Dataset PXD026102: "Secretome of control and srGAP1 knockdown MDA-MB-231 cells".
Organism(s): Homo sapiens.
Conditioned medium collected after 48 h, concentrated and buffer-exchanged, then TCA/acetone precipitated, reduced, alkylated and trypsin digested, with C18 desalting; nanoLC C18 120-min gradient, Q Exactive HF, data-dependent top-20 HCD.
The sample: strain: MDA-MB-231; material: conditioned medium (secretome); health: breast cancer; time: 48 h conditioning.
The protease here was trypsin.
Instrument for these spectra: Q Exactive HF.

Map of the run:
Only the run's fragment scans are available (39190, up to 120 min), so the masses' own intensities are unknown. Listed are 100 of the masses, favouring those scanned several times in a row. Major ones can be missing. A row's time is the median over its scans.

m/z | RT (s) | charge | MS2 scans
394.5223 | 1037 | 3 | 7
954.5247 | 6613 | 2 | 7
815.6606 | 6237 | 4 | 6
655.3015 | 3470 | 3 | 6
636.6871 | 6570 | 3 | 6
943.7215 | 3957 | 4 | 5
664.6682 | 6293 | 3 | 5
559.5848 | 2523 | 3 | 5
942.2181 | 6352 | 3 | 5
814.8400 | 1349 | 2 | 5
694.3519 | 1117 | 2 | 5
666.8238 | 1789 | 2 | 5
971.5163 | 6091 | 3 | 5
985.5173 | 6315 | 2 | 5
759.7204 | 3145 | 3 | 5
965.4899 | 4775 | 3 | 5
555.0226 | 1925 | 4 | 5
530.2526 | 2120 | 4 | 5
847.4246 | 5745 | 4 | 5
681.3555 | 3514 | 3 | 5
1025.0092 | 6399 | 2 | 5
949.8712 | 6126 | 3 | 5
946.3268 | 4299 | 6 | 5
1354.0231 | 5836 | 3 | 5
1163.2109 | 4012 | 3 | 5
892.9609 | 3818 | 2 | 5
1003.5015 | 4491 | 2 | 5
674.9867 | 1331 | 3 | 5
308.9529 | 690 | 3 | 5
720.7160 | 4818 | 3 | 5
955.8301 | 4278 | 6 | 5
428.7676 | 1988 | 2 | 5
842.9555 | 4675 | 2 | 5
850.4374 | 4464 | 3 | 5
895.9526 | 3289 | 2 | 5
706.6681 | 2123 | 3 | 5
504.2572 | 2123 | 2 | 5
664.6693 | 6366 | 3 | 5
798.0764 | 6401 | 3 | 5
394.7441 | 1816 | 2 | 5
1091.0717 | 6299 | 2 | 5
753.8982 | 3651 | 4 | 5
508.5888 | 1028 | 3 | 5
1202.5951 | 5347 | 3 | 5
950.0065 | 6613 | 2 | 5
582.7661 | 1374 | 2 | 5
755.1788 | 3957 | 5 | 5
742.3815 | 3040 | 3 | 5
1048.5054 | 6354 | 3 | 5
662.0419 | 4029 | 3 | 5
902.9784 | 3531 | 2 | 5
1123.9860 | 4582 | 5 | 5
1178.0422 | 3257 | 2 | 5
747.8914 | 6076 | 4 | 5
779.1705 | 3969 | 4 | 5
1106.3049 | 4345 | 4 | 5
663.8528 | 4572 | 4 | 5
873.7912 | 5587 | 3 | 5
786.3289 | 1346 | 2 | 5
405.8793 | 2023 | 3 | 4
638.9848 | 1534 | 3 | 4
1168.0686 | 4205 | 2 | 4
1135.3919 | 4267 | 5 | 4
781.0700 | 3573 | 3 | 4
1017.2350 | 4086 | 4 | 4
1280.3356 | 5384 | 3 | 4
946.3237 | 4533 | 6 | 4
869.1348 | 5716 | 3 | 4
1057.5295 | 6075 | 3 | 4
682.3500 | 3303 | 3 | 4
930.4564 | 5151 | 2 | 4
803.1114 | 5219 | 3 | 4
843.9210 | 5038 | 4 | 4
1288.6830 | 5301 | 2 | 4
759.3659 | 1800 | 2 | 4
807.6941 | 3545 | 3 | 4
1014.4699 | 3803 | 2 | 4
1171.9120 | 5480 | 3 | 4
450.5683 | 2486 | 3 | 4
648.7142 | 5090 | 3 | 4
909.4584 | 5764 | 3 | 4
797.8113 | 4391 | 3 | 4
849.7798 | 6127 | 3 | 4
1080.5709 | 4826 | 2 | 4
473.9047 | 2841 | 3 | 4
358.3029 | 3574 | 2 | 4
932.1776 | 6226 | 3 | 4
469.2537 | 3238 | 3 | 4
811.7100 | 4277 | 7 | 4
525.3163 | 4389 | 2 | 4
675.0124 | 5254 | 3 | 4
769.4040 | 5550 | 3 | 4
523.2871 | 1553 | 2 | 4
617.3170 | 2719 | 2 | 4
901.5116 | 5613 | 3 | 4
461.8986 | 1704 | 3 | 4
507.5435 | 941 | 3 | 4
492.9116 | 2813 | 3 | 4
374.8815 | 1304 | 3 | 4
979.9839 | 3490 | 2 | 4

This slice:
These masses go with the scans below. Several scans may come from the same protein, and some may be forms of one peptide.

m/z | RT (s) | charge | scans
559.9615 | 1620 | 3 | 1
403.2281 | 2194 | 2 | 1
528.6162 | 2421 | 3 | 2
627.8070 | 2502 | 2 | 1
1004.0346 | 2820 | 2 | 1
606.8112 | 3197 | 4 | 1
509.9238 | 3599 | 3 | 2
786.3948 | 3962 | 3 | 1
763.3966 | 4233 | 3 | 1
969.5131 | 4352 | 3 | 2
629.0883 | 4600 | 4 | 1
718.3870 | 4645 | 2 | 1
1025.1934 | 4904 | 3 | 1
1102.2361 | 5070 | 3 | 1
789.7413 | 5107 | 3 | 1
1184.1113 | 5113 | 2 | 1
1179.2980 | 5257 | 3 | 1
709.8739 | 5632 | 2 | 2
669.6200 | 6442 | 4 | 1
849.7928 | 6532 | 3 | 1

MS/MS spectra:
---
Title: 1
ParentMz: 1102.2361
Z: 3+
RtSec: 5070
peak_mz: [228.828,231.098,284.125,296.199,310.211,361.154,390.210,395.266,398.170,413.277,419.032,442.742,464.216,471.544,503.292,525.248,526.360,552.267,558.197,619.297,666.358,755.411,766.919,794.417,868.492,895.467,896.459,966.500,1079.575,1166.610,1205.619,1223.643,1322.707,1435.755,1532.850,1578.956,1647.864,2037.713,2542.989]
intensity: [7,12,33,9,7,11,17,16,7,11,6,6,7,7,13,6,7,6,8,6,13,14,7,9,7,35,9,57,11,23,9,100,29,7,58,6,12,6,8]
Best candidate: VLLSIC(+57.02)SLLTDC(+57.02)NPADPLVGSIATQYLTNR
Estimated confidence: highly likely, 90%
Other candidates: none found
Source protein: Ubiquitin-conjugating enzyme E2 E3 (UBE2E3, Q969T4)
Fragment matches: 390.210: y3, 503.292: y4, 666.358: y5, 794.417: y6, 895.467: y7, 966.500: y8, 1079.575: y9, 1166.610: y10, 1223.643: y11, 1322.707: y12, 1532.850: y14, 766.919: y14²⁺, 1647.864: y15, 413.277: b4, 526.360: b5, 1205.619: y11-H2O, 395.266: b4-H2O, 755.411: b7-H2O, 868.492: b8-H2O, 284.125: int PAD, 310.211: int PLV, 361.154: int SIC(+57.02), 398.170: int NPAD, 464.216: int ATQY

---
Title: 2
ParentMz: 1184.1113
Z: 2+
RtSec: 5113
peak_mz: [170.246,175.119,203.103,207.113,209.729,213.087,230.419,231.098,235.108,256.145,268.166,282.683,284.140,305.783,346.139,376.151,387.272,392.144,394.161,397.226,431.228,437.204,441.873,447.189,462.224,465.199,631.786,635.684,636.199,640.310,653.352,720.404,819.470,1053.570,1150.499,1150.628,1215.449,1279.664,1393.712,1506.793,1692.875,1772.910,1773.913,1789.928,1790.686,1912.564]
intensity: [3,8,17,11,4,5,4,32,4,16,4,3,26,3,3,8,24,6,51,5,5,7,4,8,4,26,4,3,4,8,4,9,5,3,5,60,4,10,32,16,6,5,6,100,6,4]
Best candidate: TEYAIPWLNEPSFVFADVIR
Estimated confidence: almost certain, 99%
Other candidates: none found
Source protein: Semaphorin-4D (SEMA4D, Q92854)
Fragment matches: 175.119: y1, 387.272: y3, 720.404: y6, 819.470: y7, 1053.570: y9, 1150.628: y10, 1279.664: y11, 1393.712: y12, 1506.793: y13, 1692.875: y14, 1789.928: y15, 231.098: b2, 394.161: b3, 465.199: b4, 1772.910: y15-NH3, 213.087: b2-H2O, 376.151: b3-H2O, 447.189: b4-H2O, 203.103: a2, 437.204: a4, 207.113: int YA-CO, 235.108: int YA, 256.145: int PW-CO, 284.140: int PW, 397.226: int IPW, 431.228: int PSFV, 640.310: int PWLNE, 1773.913: y15-NH3 isotope

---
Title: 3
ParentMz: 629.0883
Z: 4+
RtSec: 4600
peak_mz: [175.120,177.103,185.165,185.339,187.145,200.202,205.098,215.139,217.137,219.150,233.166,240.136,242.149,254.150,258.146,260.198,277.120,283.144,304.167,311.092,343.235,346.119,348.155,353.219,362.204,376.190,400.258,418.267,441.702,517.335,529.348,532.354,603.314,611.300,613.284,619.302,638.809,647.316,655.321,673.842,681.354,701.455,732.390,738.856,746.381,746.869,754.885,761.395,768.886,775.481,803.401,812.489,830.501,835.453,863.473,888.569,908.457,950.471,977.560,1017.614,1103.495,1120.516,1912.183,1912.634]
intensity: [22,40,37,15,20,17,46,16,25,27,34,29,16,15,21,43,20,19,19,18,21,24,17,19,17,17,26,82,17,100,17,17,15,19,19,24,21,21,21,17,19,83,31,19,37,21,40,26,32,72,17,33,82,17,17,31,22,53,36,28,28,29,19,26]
Best candidate: FGVLFRDDKC(+57.02)ANLFEALVGTLK
Estimated confidence: almost certain, 99%
Other candidates: none found
Source protein: Costars family protein ABRACL (ABRACL, Q9P1F3)
Fragment matches: 260.198: y2, 418.267: y4, 517.335: y5, 701.455: y7, 830.501: y8, 977.560: y9, 205.098: b2, 304.167: b3, 835.453: b7, 950.471: b8, 655.321: b11²⁺, 768.886: b13²⁺, 343.235: y3-H2O, 400.258: y4-H2O, 812.489: y8-H2O, 611.300: b10-NH3²⁺, 177.103: a2, 187.145: int TL-CO, 215.139: int TL, 240.136: int VGT-H2O, 258.146: int VGT, 277.120: int FE, 346.119: int C(+57.02)AN, 348.155: int FEA

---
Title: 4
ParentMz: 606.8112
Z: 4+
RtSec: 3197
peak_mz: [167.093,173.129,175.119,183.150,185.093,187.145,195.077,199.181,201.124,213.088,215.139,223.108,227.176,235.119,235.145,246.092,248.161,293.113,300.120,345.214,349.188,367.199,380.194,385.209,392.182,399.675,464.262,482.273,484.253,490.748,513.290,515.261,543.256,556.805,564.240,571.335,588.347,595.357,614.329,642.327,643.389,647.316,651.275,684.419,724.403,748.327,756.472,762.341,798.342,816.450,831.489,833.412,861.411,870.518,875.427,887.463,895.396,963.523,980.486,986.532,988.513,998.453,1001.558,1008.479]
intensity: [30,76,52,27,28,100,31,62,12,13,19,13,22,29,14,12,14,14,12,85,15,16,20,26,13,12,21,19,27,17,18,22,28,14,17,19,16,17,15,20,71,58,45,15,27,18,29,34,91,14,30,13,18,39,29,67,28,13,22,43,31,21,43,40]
Best candidate: ETSIFSYREDPIVYEIHPTK
Estimated confidence: highly likely, 90%
Other candidates: none found
Source protein: Hepatocyte growth factor receptor (MET, P08581)
Fragment matches: 248.161: y2, 345.214: y3, 482.273: y4, 595.357: y5, 724.403: y6, 887.463: y7, 986.532: y8, 464.262: y4-H2O, 213.088: b2-H2O, 300.120: b3-H2O, 380.194: int EIH, 392.182: int VYE, 543.256: int YEIH, 564.240: int YRED

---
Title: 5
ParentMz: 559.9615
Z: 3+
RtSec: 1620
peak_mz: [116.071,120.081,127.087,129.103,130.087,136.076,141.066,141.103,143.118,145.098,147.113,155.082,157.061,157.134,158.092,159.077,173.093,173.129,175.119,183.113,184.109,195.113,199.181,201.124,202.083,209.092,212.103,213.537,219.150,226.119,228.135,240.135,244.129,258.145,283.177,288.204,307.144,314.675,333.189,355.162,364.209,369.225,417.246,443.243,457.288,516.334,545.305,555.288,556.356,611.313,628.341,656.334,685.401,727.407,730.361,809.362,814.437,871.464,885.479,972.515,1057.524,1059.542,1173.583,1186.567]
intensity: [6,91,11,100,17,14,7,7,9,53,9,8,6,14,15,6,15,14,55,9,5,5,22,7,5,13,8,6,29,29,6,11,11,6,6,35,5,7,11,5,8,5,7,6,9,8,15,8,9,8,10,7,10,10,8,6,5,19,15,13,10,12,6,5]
Best candidate: AATERVVSAM(+15.99)DTVRR
Estimated confidence: highly likely, 90%
Other candidates: none found
Source protein: Isoform 2 of Vasoactive intestinal polypeptide receptor 2 (VIPR2, P41587-2)
Fragment matches: 175.119: y1, 244.129: b3, 628.341: b6, 314.675: b6²⁺, 727.407: b7, 364.209: b7²⁺, 814.437: b8, 885.479: b9, 443.243: b9²⁺, 158.092: y1-NH3, 226.119: b3-H2O, 355.162: b4-H2O, 611.313: b6-NH3, 240.135: int VSA-H2O, 258.145: int VSA

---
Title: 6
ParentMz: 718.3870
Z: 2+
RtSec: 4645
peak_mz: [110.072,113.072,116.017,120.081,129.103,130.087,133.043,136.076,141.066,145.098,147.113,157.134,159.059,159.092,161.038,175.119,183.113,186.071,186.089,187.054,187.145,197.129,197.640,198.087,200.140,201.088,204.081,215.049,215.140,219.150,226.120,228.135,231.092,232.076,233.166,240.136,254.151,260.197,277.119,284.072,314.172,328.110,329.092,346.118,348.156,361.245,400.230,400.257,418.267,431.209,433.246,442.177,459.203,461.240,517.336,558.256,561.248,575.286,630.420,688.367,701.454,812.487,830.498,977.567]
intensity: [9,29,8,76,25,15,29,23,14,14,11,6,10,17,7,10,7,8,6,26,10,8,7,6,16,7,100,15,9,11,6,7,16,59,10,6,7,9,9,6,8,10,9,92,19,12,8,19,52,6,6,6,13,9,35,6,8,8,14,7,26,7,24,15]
Compared with scan 3, this peptide measures about 1077.56 Da lighter. Shared peaks include scan 3's y2, y4, y5, y7, y8 and y9.
Best candidate: C(+57.02)ANLFEALVGTLK
Estimated confidence: almost certain, 99%
Other candidates: none found
Source protein: Costars family protein ABRACL (ABRACL, Q9P1F3)
Fragment matches: 147.113: y1, 260.197: y2, 361.245: y3, 418.267: y4, 517.336: y5, 630.420: y6, 701.454: y7, 830.498: y8, 977.567: y9, 232.076: b2, 346.118: b3, 459.203: b4, 129.103: y1-H2O, 130.087: y1-NH3, 400.257: y4-H2O, 812.487: y8-H2O, 328.110: b3-H2O, 329.092: b3-NH3, 442.177: b4-NH3, 133.043: a1, 204.081: a2, 431.209: a4, 186.089: int AN, 187.145: int TL-CO, 197.129: int TL-H2O, 200.140: int NL-CO, 201.088: int EA, 215.140: int TL, 228.135: int NL, 277.119: int FE, 314.172: int EAL, 348.156: int FEA, 461.240: int LFEA, 120.081: immonium F

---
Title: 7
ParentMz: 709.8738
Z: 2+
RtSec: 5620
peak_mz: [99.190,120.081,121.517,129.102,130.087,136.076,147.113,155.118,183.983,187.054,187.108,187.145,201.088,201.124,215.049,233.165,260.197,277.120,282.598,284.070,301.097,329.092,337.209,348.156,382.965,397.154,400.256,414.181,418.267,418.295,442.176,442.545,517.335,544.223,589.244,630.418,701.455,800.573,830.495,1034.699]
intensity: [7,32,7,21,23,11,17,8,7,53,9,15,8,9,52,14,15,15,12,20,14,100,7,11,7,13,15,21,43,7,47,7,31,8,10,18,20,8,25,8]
Relative to scan 6, the neutral mass is about 17.03 Da lighter. Shared peaks include that scan's y1, y2, y4, y5, y6, y7 and y8. Moved by the same mass: that scan's b2 to 215.049, b3 to 329.092, b4 to 442.176.
Best candidate: C(+39.99)ANLFEALVGTLK
Estimated confidence: more likely than not, 75%
Other candidates: none found
Source protein: Costars family protein ABRACL (ABRACL, Q9P1F3), if the peptide is right
Fragment matches: 147.113: y1, 260.197: y2, 418.267: y4, 517.335: y5, 630.418: y6, 701.455: y7, 830.495: y8, 215.049: b2, 329.092: b3, 442.176: b4, 589.244: b5, 129.102: y1-H2O, 130.087: y1-NH3, 400.256: y4-H2O, 187.054: a2, 301.097: a3, 414.181: a4, 201.088: int EA, 277.120: int FE, 348.156: int FEA, 120.081: immonium F

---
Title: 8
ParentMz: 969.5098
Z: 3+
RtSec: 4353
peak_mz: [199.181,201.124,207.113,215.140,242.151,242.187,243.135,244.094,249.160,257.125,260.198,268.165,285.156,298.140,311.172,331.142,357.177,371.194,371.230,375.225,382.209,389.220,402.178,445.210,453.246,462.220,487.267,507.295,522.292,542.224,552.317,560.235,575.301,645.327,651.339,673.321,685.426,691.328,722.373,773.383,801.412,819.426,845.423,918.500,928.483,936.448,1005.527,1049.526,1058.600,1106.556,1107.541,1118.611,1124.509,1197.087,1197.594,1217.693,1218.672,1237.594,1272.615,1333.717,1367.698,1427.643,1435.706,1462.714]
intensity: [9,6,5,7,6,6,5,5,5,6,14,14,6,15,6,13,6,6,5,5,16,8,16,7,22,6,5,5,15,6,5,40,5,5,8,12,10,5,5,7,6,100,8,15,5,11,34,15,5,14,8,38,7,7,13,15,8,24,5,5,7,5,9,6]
Best candidate: LKEMAEAYLGMPVANAVISVPAEFDLK
Estimated confidence: almost certain, 99%
Other candidates: none found
Source protein: Heat shock 70 kDa protein 13 (HSPA13, P48723)
Fragment matches: 260.198: y2, 375.225: y3, 522.292: y4, 651.339: y5, 722.373: y6, 819.426: y7, 918.500: y8, 1005.527: y9, 1118.611: y10, 242.187: b2, 371.230: b3, 773.383: b7, 936.448: b8, 1049.526: b9, 1106.556: b10, 1237.594: b11, 845.423: b16²⁺, 801.412: y7-H2O, 201.124: int IS, 257.125: int ANA, 268.165: int PVA, 285.156: int VAN, 298.140: int PAE, 382.209: int PVAN, 445.210: int PAEF, 453.246: int PVANA, 552.317: int PVANAV, 560.235: int PAEFD, 673.321: int PAEFDL

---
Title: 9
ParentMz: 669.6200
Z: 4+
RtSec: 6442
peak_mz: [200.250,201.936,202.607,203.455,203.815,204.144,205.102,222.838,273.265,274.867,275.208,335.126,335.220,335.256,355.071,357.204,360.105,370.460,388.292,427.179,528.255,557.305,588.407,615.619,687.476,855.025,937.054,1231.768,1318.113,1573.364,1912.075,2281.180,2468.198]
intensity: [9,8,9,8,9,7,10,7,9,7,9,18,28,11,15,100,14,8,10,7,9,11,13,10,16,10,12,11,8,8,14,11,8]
Best candidate: MTDDELVYNIHLAVNFLVSLLKK
Estimated confidence: highly likely, 90%
Other candidates: none found
Source protein: Large ribosomal subunit protein uL1 (RPL10A, P62906)
Fragment matches: 275.208: y2, 388.292: y3, 588.407: y5, 687.476: y6, 1231.768: y11, 855.025: y15²⁺, 205.102: a2

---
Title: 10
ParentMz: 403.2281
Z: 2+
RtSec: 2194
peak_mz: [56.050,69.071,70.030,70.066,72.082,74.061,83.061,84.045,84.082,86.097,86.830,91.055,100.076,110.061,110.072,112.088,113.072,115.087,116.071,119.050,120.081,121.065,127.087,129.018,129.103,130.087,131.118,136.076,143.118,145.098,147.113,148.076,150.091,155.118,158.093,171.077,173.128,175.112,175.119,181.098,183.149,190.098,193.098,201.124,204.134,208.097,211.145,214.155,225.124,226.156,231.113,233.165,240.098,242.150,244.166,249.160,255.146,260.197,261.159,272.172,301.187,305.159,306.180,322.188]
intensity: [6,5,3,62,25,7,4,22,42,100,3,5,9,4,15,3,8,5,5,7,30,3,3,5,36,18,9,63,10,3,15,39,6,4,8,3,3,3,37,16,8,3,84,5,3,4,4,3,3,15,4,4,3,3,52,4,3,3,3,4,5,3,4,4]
Best candidate: unidentified

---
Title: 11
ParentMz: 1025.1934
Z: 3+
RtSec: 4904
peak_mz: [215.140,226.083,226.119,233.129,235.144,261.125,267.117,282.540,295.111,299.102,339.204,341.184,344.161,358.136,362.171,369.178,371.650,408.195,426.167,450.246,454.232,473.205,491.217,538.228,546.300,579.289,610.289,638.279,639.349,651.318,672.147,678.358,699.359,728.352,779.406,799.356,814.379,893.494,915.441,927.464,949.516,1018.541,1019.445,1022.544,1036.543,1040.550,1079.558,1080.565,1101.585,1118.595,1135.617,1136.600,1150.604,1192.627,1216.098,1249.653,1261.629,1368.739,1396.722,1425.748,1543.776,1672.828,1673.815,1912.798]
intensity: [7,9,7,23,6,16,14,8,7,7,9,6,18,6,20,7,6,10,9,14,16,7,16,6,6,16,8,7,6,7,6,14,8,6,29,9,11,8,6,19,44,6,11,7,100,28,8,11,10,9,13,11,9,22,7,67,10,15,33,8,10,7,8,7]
Best candidate: LDKYMYLLPYTEFFGGVSGLTVEQFR
Estimated confidence: highly likely, 90%
Other candidates: none found
Source protein: Beta-1,4-galactosyltransferase 5 (B4GALT5, O43286)
Fragment matches: 450.246: y3, 579.289: y4, 678.358: y5, 779.406: y6, 949.516: y8, 1036.543: y9, 1135.617: y10, 1192.627: y11, 1249.653: y12, 1396.722: y13, 1543.776: y14, 1672.828: y15, 651.318: b5, 814.379: b6, 927.464: b7, 1040.550: b8, 1018.541: y9-H2O, 1118.595: y10-NH3, 339.204: b3-H2O, 1022.544: b8-H2O, 215.140: int LT, 233.129: int PY-CO, 261.125: int PY, 267.117: int YM-CO, 295.111: int YM, 344.161: int PYT-H2O, 362.171: int PYT, 408.195: int MYL, 491.217: int PYTE, 638.279: int PYTEF

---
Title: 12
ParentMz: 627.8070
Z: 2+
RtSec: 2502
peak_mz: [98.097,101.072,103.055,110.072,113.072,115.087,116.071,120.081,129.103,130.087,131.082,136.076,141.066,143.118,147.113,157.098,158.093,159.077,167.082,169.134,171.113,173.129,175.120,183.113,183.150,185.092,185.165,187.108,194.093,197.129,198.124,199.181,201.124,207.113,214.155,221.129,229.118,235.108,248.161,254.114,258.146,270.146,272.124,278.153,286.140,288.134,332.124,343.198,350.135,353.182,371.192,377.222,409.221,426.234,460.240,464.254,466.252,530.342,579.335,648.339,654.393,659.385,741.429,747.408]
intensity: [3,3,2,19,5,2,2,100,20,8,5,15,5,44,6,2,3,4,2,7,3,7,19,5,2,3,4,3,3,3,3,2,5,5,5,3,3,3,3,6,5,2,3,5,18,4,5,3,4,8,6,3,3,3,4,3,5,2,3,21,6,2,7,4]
Best candidate: GTFSDVPSSVMK
Estimated confidence: almost certain, 99%
Other candidates: none found
Source protein: Tumor necrosis factor receptor superfamily member 21 (TNFRSF21, O75509)
Fragment matches: 147.113: y1, 278.153: y2, 377.222: y3, 464.254: y4, 648.339: y6, 747.408: y7, 159.077: b2, 129.103: y1-H2O, 130.087: y1-NH3, 141.066: b2-H2O, 288.134: b3-H2O, 131.082: a2, 254.114: int PSS-H2O, 272.124: int PSS, 332.124: int FSD-H2O, 350.135: int FSD, 371.192: int VPSS, 120.081: immonium F

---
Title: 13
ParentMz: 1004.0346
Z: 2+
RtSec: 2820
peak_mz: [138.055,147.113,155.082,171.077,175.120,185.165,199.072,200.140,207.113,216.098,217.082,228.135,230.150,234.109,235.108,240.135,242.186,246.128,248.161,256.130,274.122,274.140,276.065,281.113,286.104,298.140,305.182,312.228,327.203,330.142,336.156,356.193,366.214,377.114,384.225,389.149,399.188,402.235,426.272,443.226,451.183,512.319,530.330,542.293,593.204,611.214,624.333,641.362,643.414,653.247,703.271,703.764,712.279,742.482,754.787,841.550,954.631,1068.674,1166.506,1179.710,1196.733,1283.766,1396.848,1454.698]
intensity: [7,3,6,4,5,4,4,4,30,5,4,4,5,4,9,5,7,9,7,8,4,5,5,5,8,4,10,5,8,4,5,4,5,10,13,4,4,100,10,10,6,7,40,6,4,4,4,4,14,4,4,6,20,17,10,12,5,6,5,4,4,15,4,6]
Best candidate: AYTDC(+57.02)LSQNLVVIKPGTK
Estimated confidence: almost certain, 99%
Other candidates: none found
Source protein: Tumor necrosis factor receptor superfamily member 21 (TNFRSF21, O75509)
Fragment matches: 147.113: y1, 248.161: y2, 305.182: y3, 402.235: y4, 530.330: y5, 643.414: y6, 742.482: y7, 841.550: y8, 954.631: y9, 1068.674: y10, 1196.733: y11, 1283.766: y12, 1396.848: y13, 235.108: b2, 336.156: b3, 451.183: b4, 611.214: b5, 1166.506: b10, 230.150: y2-H2O, 384.225: y4-H2O, 512.319: y5-H2O, 1179.710: y11-NH3, 593.204: b5-H2O, 207.113: a2, 155.082: int PG, 199.072: int TD-H2O, 200.140: int NL-CO, 216.098: int SQ, 217.082: int TD, 228.135: int NL, 242.186: int IK, 246.128: int C(+57.02)L-CO, 256.130: int PGT, 274.122: int C(+57.02)L, 276.065: int DC(+57.02), 312.228: int LVV, 327.203: int NLV, 330.142: int SQN, 356.193: int QNL, 377.114: int TDC(+57.02), 389.149: int DC(+57.02)L, 426.272: int NLVV, 443.226: int LSQN

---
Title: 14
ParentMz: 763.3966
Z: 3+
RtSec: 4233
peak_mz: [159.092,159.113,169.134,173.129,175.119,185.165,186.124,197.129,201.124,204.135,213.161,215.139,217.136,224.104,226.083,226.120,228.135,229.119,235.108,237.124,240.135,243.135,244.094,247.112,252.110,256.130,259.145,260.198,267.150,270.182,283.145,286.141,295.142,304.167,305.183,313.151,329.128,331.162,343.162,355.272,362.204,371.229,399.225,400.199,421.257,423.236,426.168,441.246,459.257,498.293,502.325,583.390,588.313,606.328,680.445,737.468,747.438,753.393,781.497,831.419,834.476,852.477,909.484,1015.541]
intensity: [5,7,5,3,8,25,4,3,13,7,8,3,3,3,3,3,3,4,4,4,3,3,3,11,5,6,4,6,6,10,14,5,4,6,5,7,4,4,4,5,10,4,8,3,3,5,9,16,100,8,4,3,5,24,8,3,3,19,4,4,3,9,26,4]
Best candidate: VIGIDLGTTYC(+57.02)SVGVFFPGTGK
Estimated confidence: almost certain, 99%
Other candidates: none found
Source protein: Heat shock 70 kDa protein 13 (HSPA13, P48723)
Fragment matches: 204.135: y2, 305.183: y3, 362.204: y4, 459.257: y5, 606.328: y6, 753.393: y7, 909.484: y9, 213.161: b2, 270.182: b3, 498.293: b5, 186.124: y2-H2O, 441.246: y5-H2O, 588.313: y6-H2O, 1015.541: b10-H2O, 185.165: a2, 201.124: int ID-CO, 229.119: int ID, 256.130: int PGT, 286.141: int GID, 304.167: int GVF, 313.151: int PGTG, 399.225: int IGID

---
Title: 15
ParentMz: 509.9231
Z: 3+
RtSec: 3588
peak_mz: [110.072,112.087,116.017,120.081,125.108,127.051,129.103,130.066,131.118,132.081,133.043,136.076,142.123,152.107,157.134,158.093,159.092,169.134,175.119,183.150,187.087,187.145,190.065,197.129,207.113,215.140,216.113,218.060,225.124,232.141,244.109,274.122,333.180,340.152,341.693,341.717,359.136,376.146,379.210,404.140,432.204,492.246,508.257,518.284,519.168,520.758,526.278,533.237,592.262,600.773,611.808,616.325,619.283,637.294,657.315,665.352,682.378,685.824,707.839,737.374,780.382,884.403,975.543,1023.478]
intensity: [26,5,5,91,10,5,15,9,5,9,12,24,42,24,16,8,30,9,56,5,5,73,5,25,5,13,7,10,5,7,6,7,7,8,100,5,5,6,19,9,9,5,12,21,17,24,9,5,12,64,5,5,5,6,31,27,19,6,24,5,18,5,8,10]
Best candidate: LTIC(+57.02)GWDFGFRR
Estimated confidence: almost certain, 99%
Other candidates: none found
Source protein: Hepatocyte growth factor receptor (MET, P08581)
Fragment matches: 175.119: y1, 682.378: y5, 341.693: y5²⁺, 492.246: y7²⁺, 520.758: y8²⁺, 600.773: y9²⁺, 657.315: y10²⁺, 707.839: y11²⁺, 215.140: b2, 158.093: y1-NH3, 518.284: y4-NH3, 665.352: y5-NH3, 333.180: y5-NH3²⁺, 780.382: y6-NH3, 1023.478: y8-NH3, 592.262: y9-NH3²⁺, 197.129: b2-H2O, 187.145: a2, 190.065: int C(+57.02)G-CO, 216.113: int GW-CO, 218.060: int C(+57.02)G, 244.109: int GW, 274.122: int IC(+57.02), 359.136: int GWD, 404.140: int C(+57.02)GW, 519.168: int C(+57.02)GWD, 112.087: immonium R-NH3, 120.081: immonium F, 133.043: immonium C(cam), 159.092: immonium W
Probably co-isolated: FFHLAFEEEFGR, 3+, precursor 510.25. Ions: 232.141: y2, 379.210: y3, 432.204: b3, 616.325: b5, 637.294: y5

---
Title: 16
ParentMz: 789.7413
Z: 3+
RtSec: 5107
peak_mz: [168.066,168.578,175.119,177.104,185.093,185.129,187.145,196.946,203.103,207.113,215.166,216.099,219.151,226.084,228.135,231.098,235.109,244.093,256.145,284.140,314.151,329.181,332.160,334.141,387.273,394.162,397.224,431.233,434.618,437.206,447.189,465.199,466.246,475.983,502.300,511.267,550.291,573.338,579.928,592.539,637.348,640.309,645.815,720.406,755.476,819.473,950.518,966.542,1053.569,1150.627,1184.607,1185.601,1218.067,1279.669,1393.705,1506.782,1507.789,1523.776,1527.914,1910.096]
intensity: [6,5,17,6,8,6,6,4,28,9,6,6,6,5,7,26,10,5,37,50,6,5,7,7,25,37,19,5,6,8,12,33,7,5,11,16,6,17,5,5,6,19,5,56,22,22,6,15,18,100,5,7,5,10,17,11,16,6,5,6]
Same neutral mass as scan 2, at another charge and at about the same time. The peaks in common include that scan's y1, y3, y6, y7, y9, y10, y11 and y12.
Best candidate: TEYAIPWLNEPSFVFADVIR
Estimated confidence: almost certain, 99%
Other candidates: none found
Source protein: Semaphorin-4D (SEMA4D, Q92854)
Fragment matches: 175.119: y1, 387.273: y3, 502.300: y4, 573.338: y5, 720.406: y6, 819.473: y7, 966.542: y8, 1053.569: y9, 1150.627: y10, 1279.669: y11, 1393.705: y12, 231.098: b2, 394.162: b3, 465.199: b4, 447.189: b4-H2O, 203.103: a2, 437.206: a4, 185.093: int PS, 185.129: int AI, 207.113: int YA-CO, 216.099: int NE-CO, 226.084: int NE-H2O, 228.135: int LN, 235.109: int YA, 244.093: int NE, 256.145: int PW-CO, 284.140: int PW, 314.151: int PSF-H2O, 332.160: int PSF, 334.141: int FAD, 397.224: int IPW, 431.233: int PSFV, 511.267: int PWLN, 640.309: int PWLNE

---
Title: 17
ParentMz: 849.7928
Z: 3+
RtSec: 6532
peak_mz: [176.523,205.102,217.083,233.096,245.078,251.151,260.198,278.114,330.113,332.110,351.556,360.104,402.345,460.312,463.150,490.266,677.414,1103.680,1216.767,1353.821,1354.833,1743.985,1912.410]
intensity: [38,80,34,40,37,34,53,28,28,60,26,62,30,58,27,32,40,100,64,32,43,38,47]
Against scan 9, this peptide measures about 128.09 Da lighter. Shifted by that mass: scan 9's y3 to 260.198 (y2 here), y5 to 460.312 (y4 here), y11 to 1103.680 (y10 here).
Best candidate: MTDDELVYNIHLAVNFLVSLLK
Estimated confidence: highly likely, 90%
Other candidates: none found
Source protein: Large ribosomal subunit protein uL1 (RPL10A, P62906)
Fragment matches: 260.198: y2, 460.312: y4, 1103.680: y10, 1216.767: y11, 1353.821: y12, 677.414: y12²⁺, 233.096: b2, 463.150: b4, 330.113: b3-H2O, 205.102: a2, 217.083: int TD, 245.078: int DE, 251.151: int IH, 278.114: int YN, 332.110: int TDD, 360.104: int DDE, 490.266: int LVYN, 1354.833: y12 isotope

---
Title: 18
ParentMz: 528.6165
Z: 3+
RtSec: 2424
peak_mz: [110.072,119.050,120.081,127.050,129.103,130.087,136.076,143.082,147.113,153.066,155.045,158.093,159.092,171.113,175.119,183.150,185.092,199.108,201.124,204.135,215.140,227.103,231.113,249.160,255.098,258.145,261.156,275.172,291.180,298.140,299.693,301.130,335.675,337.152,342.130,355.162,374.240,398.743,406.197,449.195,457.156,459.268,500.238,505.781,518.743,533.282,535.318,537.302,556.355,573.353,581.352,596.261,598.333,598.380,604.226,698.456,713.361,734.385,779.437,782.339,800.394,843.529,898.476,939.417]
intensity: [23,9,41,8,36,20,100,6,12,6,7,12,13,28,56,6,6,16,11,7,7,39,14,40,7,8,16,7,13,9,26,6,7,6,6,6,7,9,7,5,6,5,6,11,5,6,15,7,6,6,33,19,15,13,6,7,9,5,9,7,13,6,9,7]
Best candidate: GNDIDPEAVKGEVLK
Estimated confidence: about even, 60%
Other candidates: none found
Source protein: Hepatocyte growth factor receptor (MET, P08581), if the peptide is right
Fragment matches: 147.113: y1, 843.529: y8, 535.318: y10²⁺, 129.103: y1-H2O, 130.087: y1-NH3, 155.045: b2-NH3

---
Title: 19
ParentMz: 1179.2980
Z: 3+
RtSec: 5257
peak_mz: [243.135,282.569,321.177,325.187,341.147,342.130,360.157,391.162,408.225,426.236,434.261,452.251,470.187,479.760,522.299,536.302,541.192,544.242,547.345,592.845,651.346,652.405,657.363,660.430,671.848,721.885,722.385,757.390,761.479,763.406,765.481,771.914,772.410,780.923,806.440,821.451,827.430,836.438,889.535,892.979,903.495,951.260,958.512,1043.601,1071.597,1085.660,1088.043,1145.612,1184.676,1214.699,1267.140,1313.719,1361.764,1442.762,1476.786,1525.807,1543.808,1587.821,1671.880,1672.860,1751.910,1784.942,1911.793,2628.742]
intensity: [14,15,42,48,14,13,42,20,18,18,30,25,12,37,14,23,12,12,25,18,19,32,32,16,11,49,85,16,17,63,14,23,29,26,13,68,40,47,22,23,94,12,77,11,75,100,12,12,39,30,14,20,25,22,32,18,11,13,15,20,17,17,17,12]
Best candidate: AISLEHAVHIIEETQLFQDFEPVQTLLLSSK
Estimated confidence: almost certain, 99%
Other candidates: none found
Source protein: Semaphorin-4D (SEMA4D, Q92854)
Fragment matches: 321.177: y3, 434.261: y4, 547.345: y5, 660.430: y6, 761.479: y7, 889.535: y8, 1085.660: y10, 1214.699: y11, 1361.764: y12, 1476.786: y13, 1751.910: y15, 651.346: b6, 722.385: b7, 821.451: b8, 958.512: b9, 479.760: b9²⁺, 1071.597: b10, 536.302: b10²⁺, 1184.676: b11, 592.845: b11²⁺, 1313.719: b12, 657.363: b12²⁺, 1442.762: b13, 721.885: b13²⁺, 1543.808: b14, 772.410: b14²⁺, 1671.880: b15, 836.438: b15²⁺, 1784.942: b16, 892.979: b16²⁺, 1587.821: y14-NH3, 1525.807: b14-H2O, 763.406: b14-H2O²⁺, 827.430: b15-H2O²⁺, 1043.601: a10, 243.135: int LE, 325.187: int PVQ, 391.162: int FQD, 426.236: int PVQT, 652.405: int PVQTLL

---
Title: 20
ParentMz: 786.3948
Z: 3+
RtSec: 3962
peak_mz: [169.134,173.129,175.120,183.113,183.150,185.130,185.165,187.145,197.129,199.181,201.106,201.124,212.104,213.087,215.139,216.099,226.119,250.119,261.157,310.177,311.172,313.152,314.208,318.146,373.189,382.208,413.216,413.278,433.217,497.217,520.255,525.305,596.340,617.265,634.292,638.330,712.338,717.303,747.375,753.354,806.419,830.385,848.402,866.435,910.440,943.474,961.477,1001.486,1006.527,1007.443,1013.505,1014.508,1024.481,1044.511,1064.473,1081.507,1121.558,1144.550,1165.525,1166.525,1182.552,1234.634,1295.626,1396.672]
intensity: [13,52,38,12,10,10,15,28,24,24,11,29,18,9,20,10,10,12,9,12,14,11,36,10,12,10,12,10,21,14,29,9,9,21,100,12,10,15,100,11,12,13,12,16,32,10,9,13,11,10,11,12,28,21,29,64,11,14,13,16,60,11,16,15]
Best candidate: YGPMAGGTLLTLTGNYLNSGNSR
Estimated confidence: almost certain, 99%
Other candidates: none found
Source protein: Hepatocyte growth factor receptor (MET, P08581)
Fragment matches: 175.120: y1, 433.217: y4, 520.255: y5, 634.292: y6, 747.375: y7, 910.440: y8, 1024.481: y9, 1081.507: y10, 1182.552: y11, 1295.626: y12, 1396.672: y13, 318.146: b3, 848.402: b9, 961.477: b10, 617.265: y6-NH3, 1064.473: y10-NH3, 1165.525: y11-NH3, 717.303: b8-H2O, 830.385: b9-H2O, 943.474: b10-H2O, 1044.511: b11-H2O, 187.145: int TL-CO, 197.129: int TL-H2O, 215.139: int TL, 216.099: int GGT, 1166.525: y11-NH3 isotope

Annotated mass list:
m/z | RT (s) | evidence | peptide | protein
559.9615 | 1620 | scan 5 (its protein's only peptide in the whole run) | AATERVVSAM(+15.99)DTVRR | VIPR2 (rests on one peptide)
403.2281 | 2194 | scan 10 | unknown | -
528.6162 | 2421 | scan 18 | GNDIDPEAVKGEVLK (uncertain) | MET, if the peptide is right
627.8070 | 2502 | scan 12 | GTFSDVPSSVMK | TNFRSF21
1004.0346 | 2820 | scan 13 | AYTDC(+57.02)LSQNLVVIKPGTK | TNFRSF21
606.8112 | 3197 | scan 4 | ETSIFSYREDPIVYEIHPTK | MET
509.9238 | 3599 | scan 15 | LTIC(+57.02)GWDFGFRR | MET
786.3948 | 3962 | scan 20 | YGPMAGGTLLTLTGNYLNSGNSR | MET
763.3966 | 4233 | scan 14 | VIGIDLGTTYC(+57.02)SVGVFFPGTGK | HSPA13
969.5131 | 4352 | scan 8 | LKEMAEAYLGMPVANAVISVPAEFDLK | HSPA13
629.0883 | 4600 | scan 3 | FGVLFRDDKC(+57.02)ANLFEALVGTLK | ABRACL
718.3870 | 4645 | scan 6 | C(+57.02)ANLFEALVGTLK | ABRACL
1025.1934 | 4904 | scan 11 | LDKYMYLLPYTEFFGGVSGLTVEQFR | B4GALT5
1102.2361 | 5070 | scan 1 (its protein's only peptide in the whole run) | VLLSIC(+57.02)SLLTDC(+57.02)NPADPLVGSIATQYLTNR | UBE2E3 (rests on one peptide)
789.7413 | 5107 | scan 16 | TEYAIPWLNEPSFVFADVIR | SEMA4D
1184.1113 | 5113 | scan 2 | TEYAIPWLNEPSFVFADVIR | SEMA4D
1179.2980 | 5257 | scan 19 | AISLEHAVHIIEETQLFQDFEPVQTLLLSSK | SEMA4D
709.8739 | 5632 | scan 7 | C(+39.99)ANLFEALVGTLK (uncertain) | ABRACL, if the peptide is right
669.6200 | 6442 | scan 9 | MTDDELVYNIHLAVNFLVSLLKK | RPL10A
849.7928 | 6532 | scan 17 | MTDDELVYNIHLAVNFLVSLLK | RPL10A

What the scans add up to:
- Scans 2, 16 and 19: 2 peptides of Semaphorin-4D (SEMA4D, Q92854). These scans cover residues 199-218 and 451-481 of its 862 residues.
- Scans 3 and 6: 2 peptides of Costars family protein ABRACL (ABRACL, Q9P1F3). These scans cover residues 30-51 of its 81 residues. Scan 7 may belong here too.
- Scans 4, 15 and 20: 3 peptides of Hepatocyte growth factor receptor (MET, P08581). These scans cover residues 581-592, 666-688 and 732-751 of its 1390 residues. Scan 18 may belong here too.
- Scans 8 and 14: 2 peptides of Heat shock 70 kDa protein 13 (HSPA13, P48723). These scans cover residues 33-54 and 155-181 of its 471 residues.
- Scans 9 and 17: 2 peptides of Large ribosomal subunit protein uL1 (RPL10A, P62906). These scans cover residues 174-196 of its 217 residues.
- Scans 12 and 13: 2 peptides of Tumor necrosis factor receptor superfamily member 21 (TNFRSF21, O75509). These scans cover residues 174-185 and 188-205 of its 655 residues.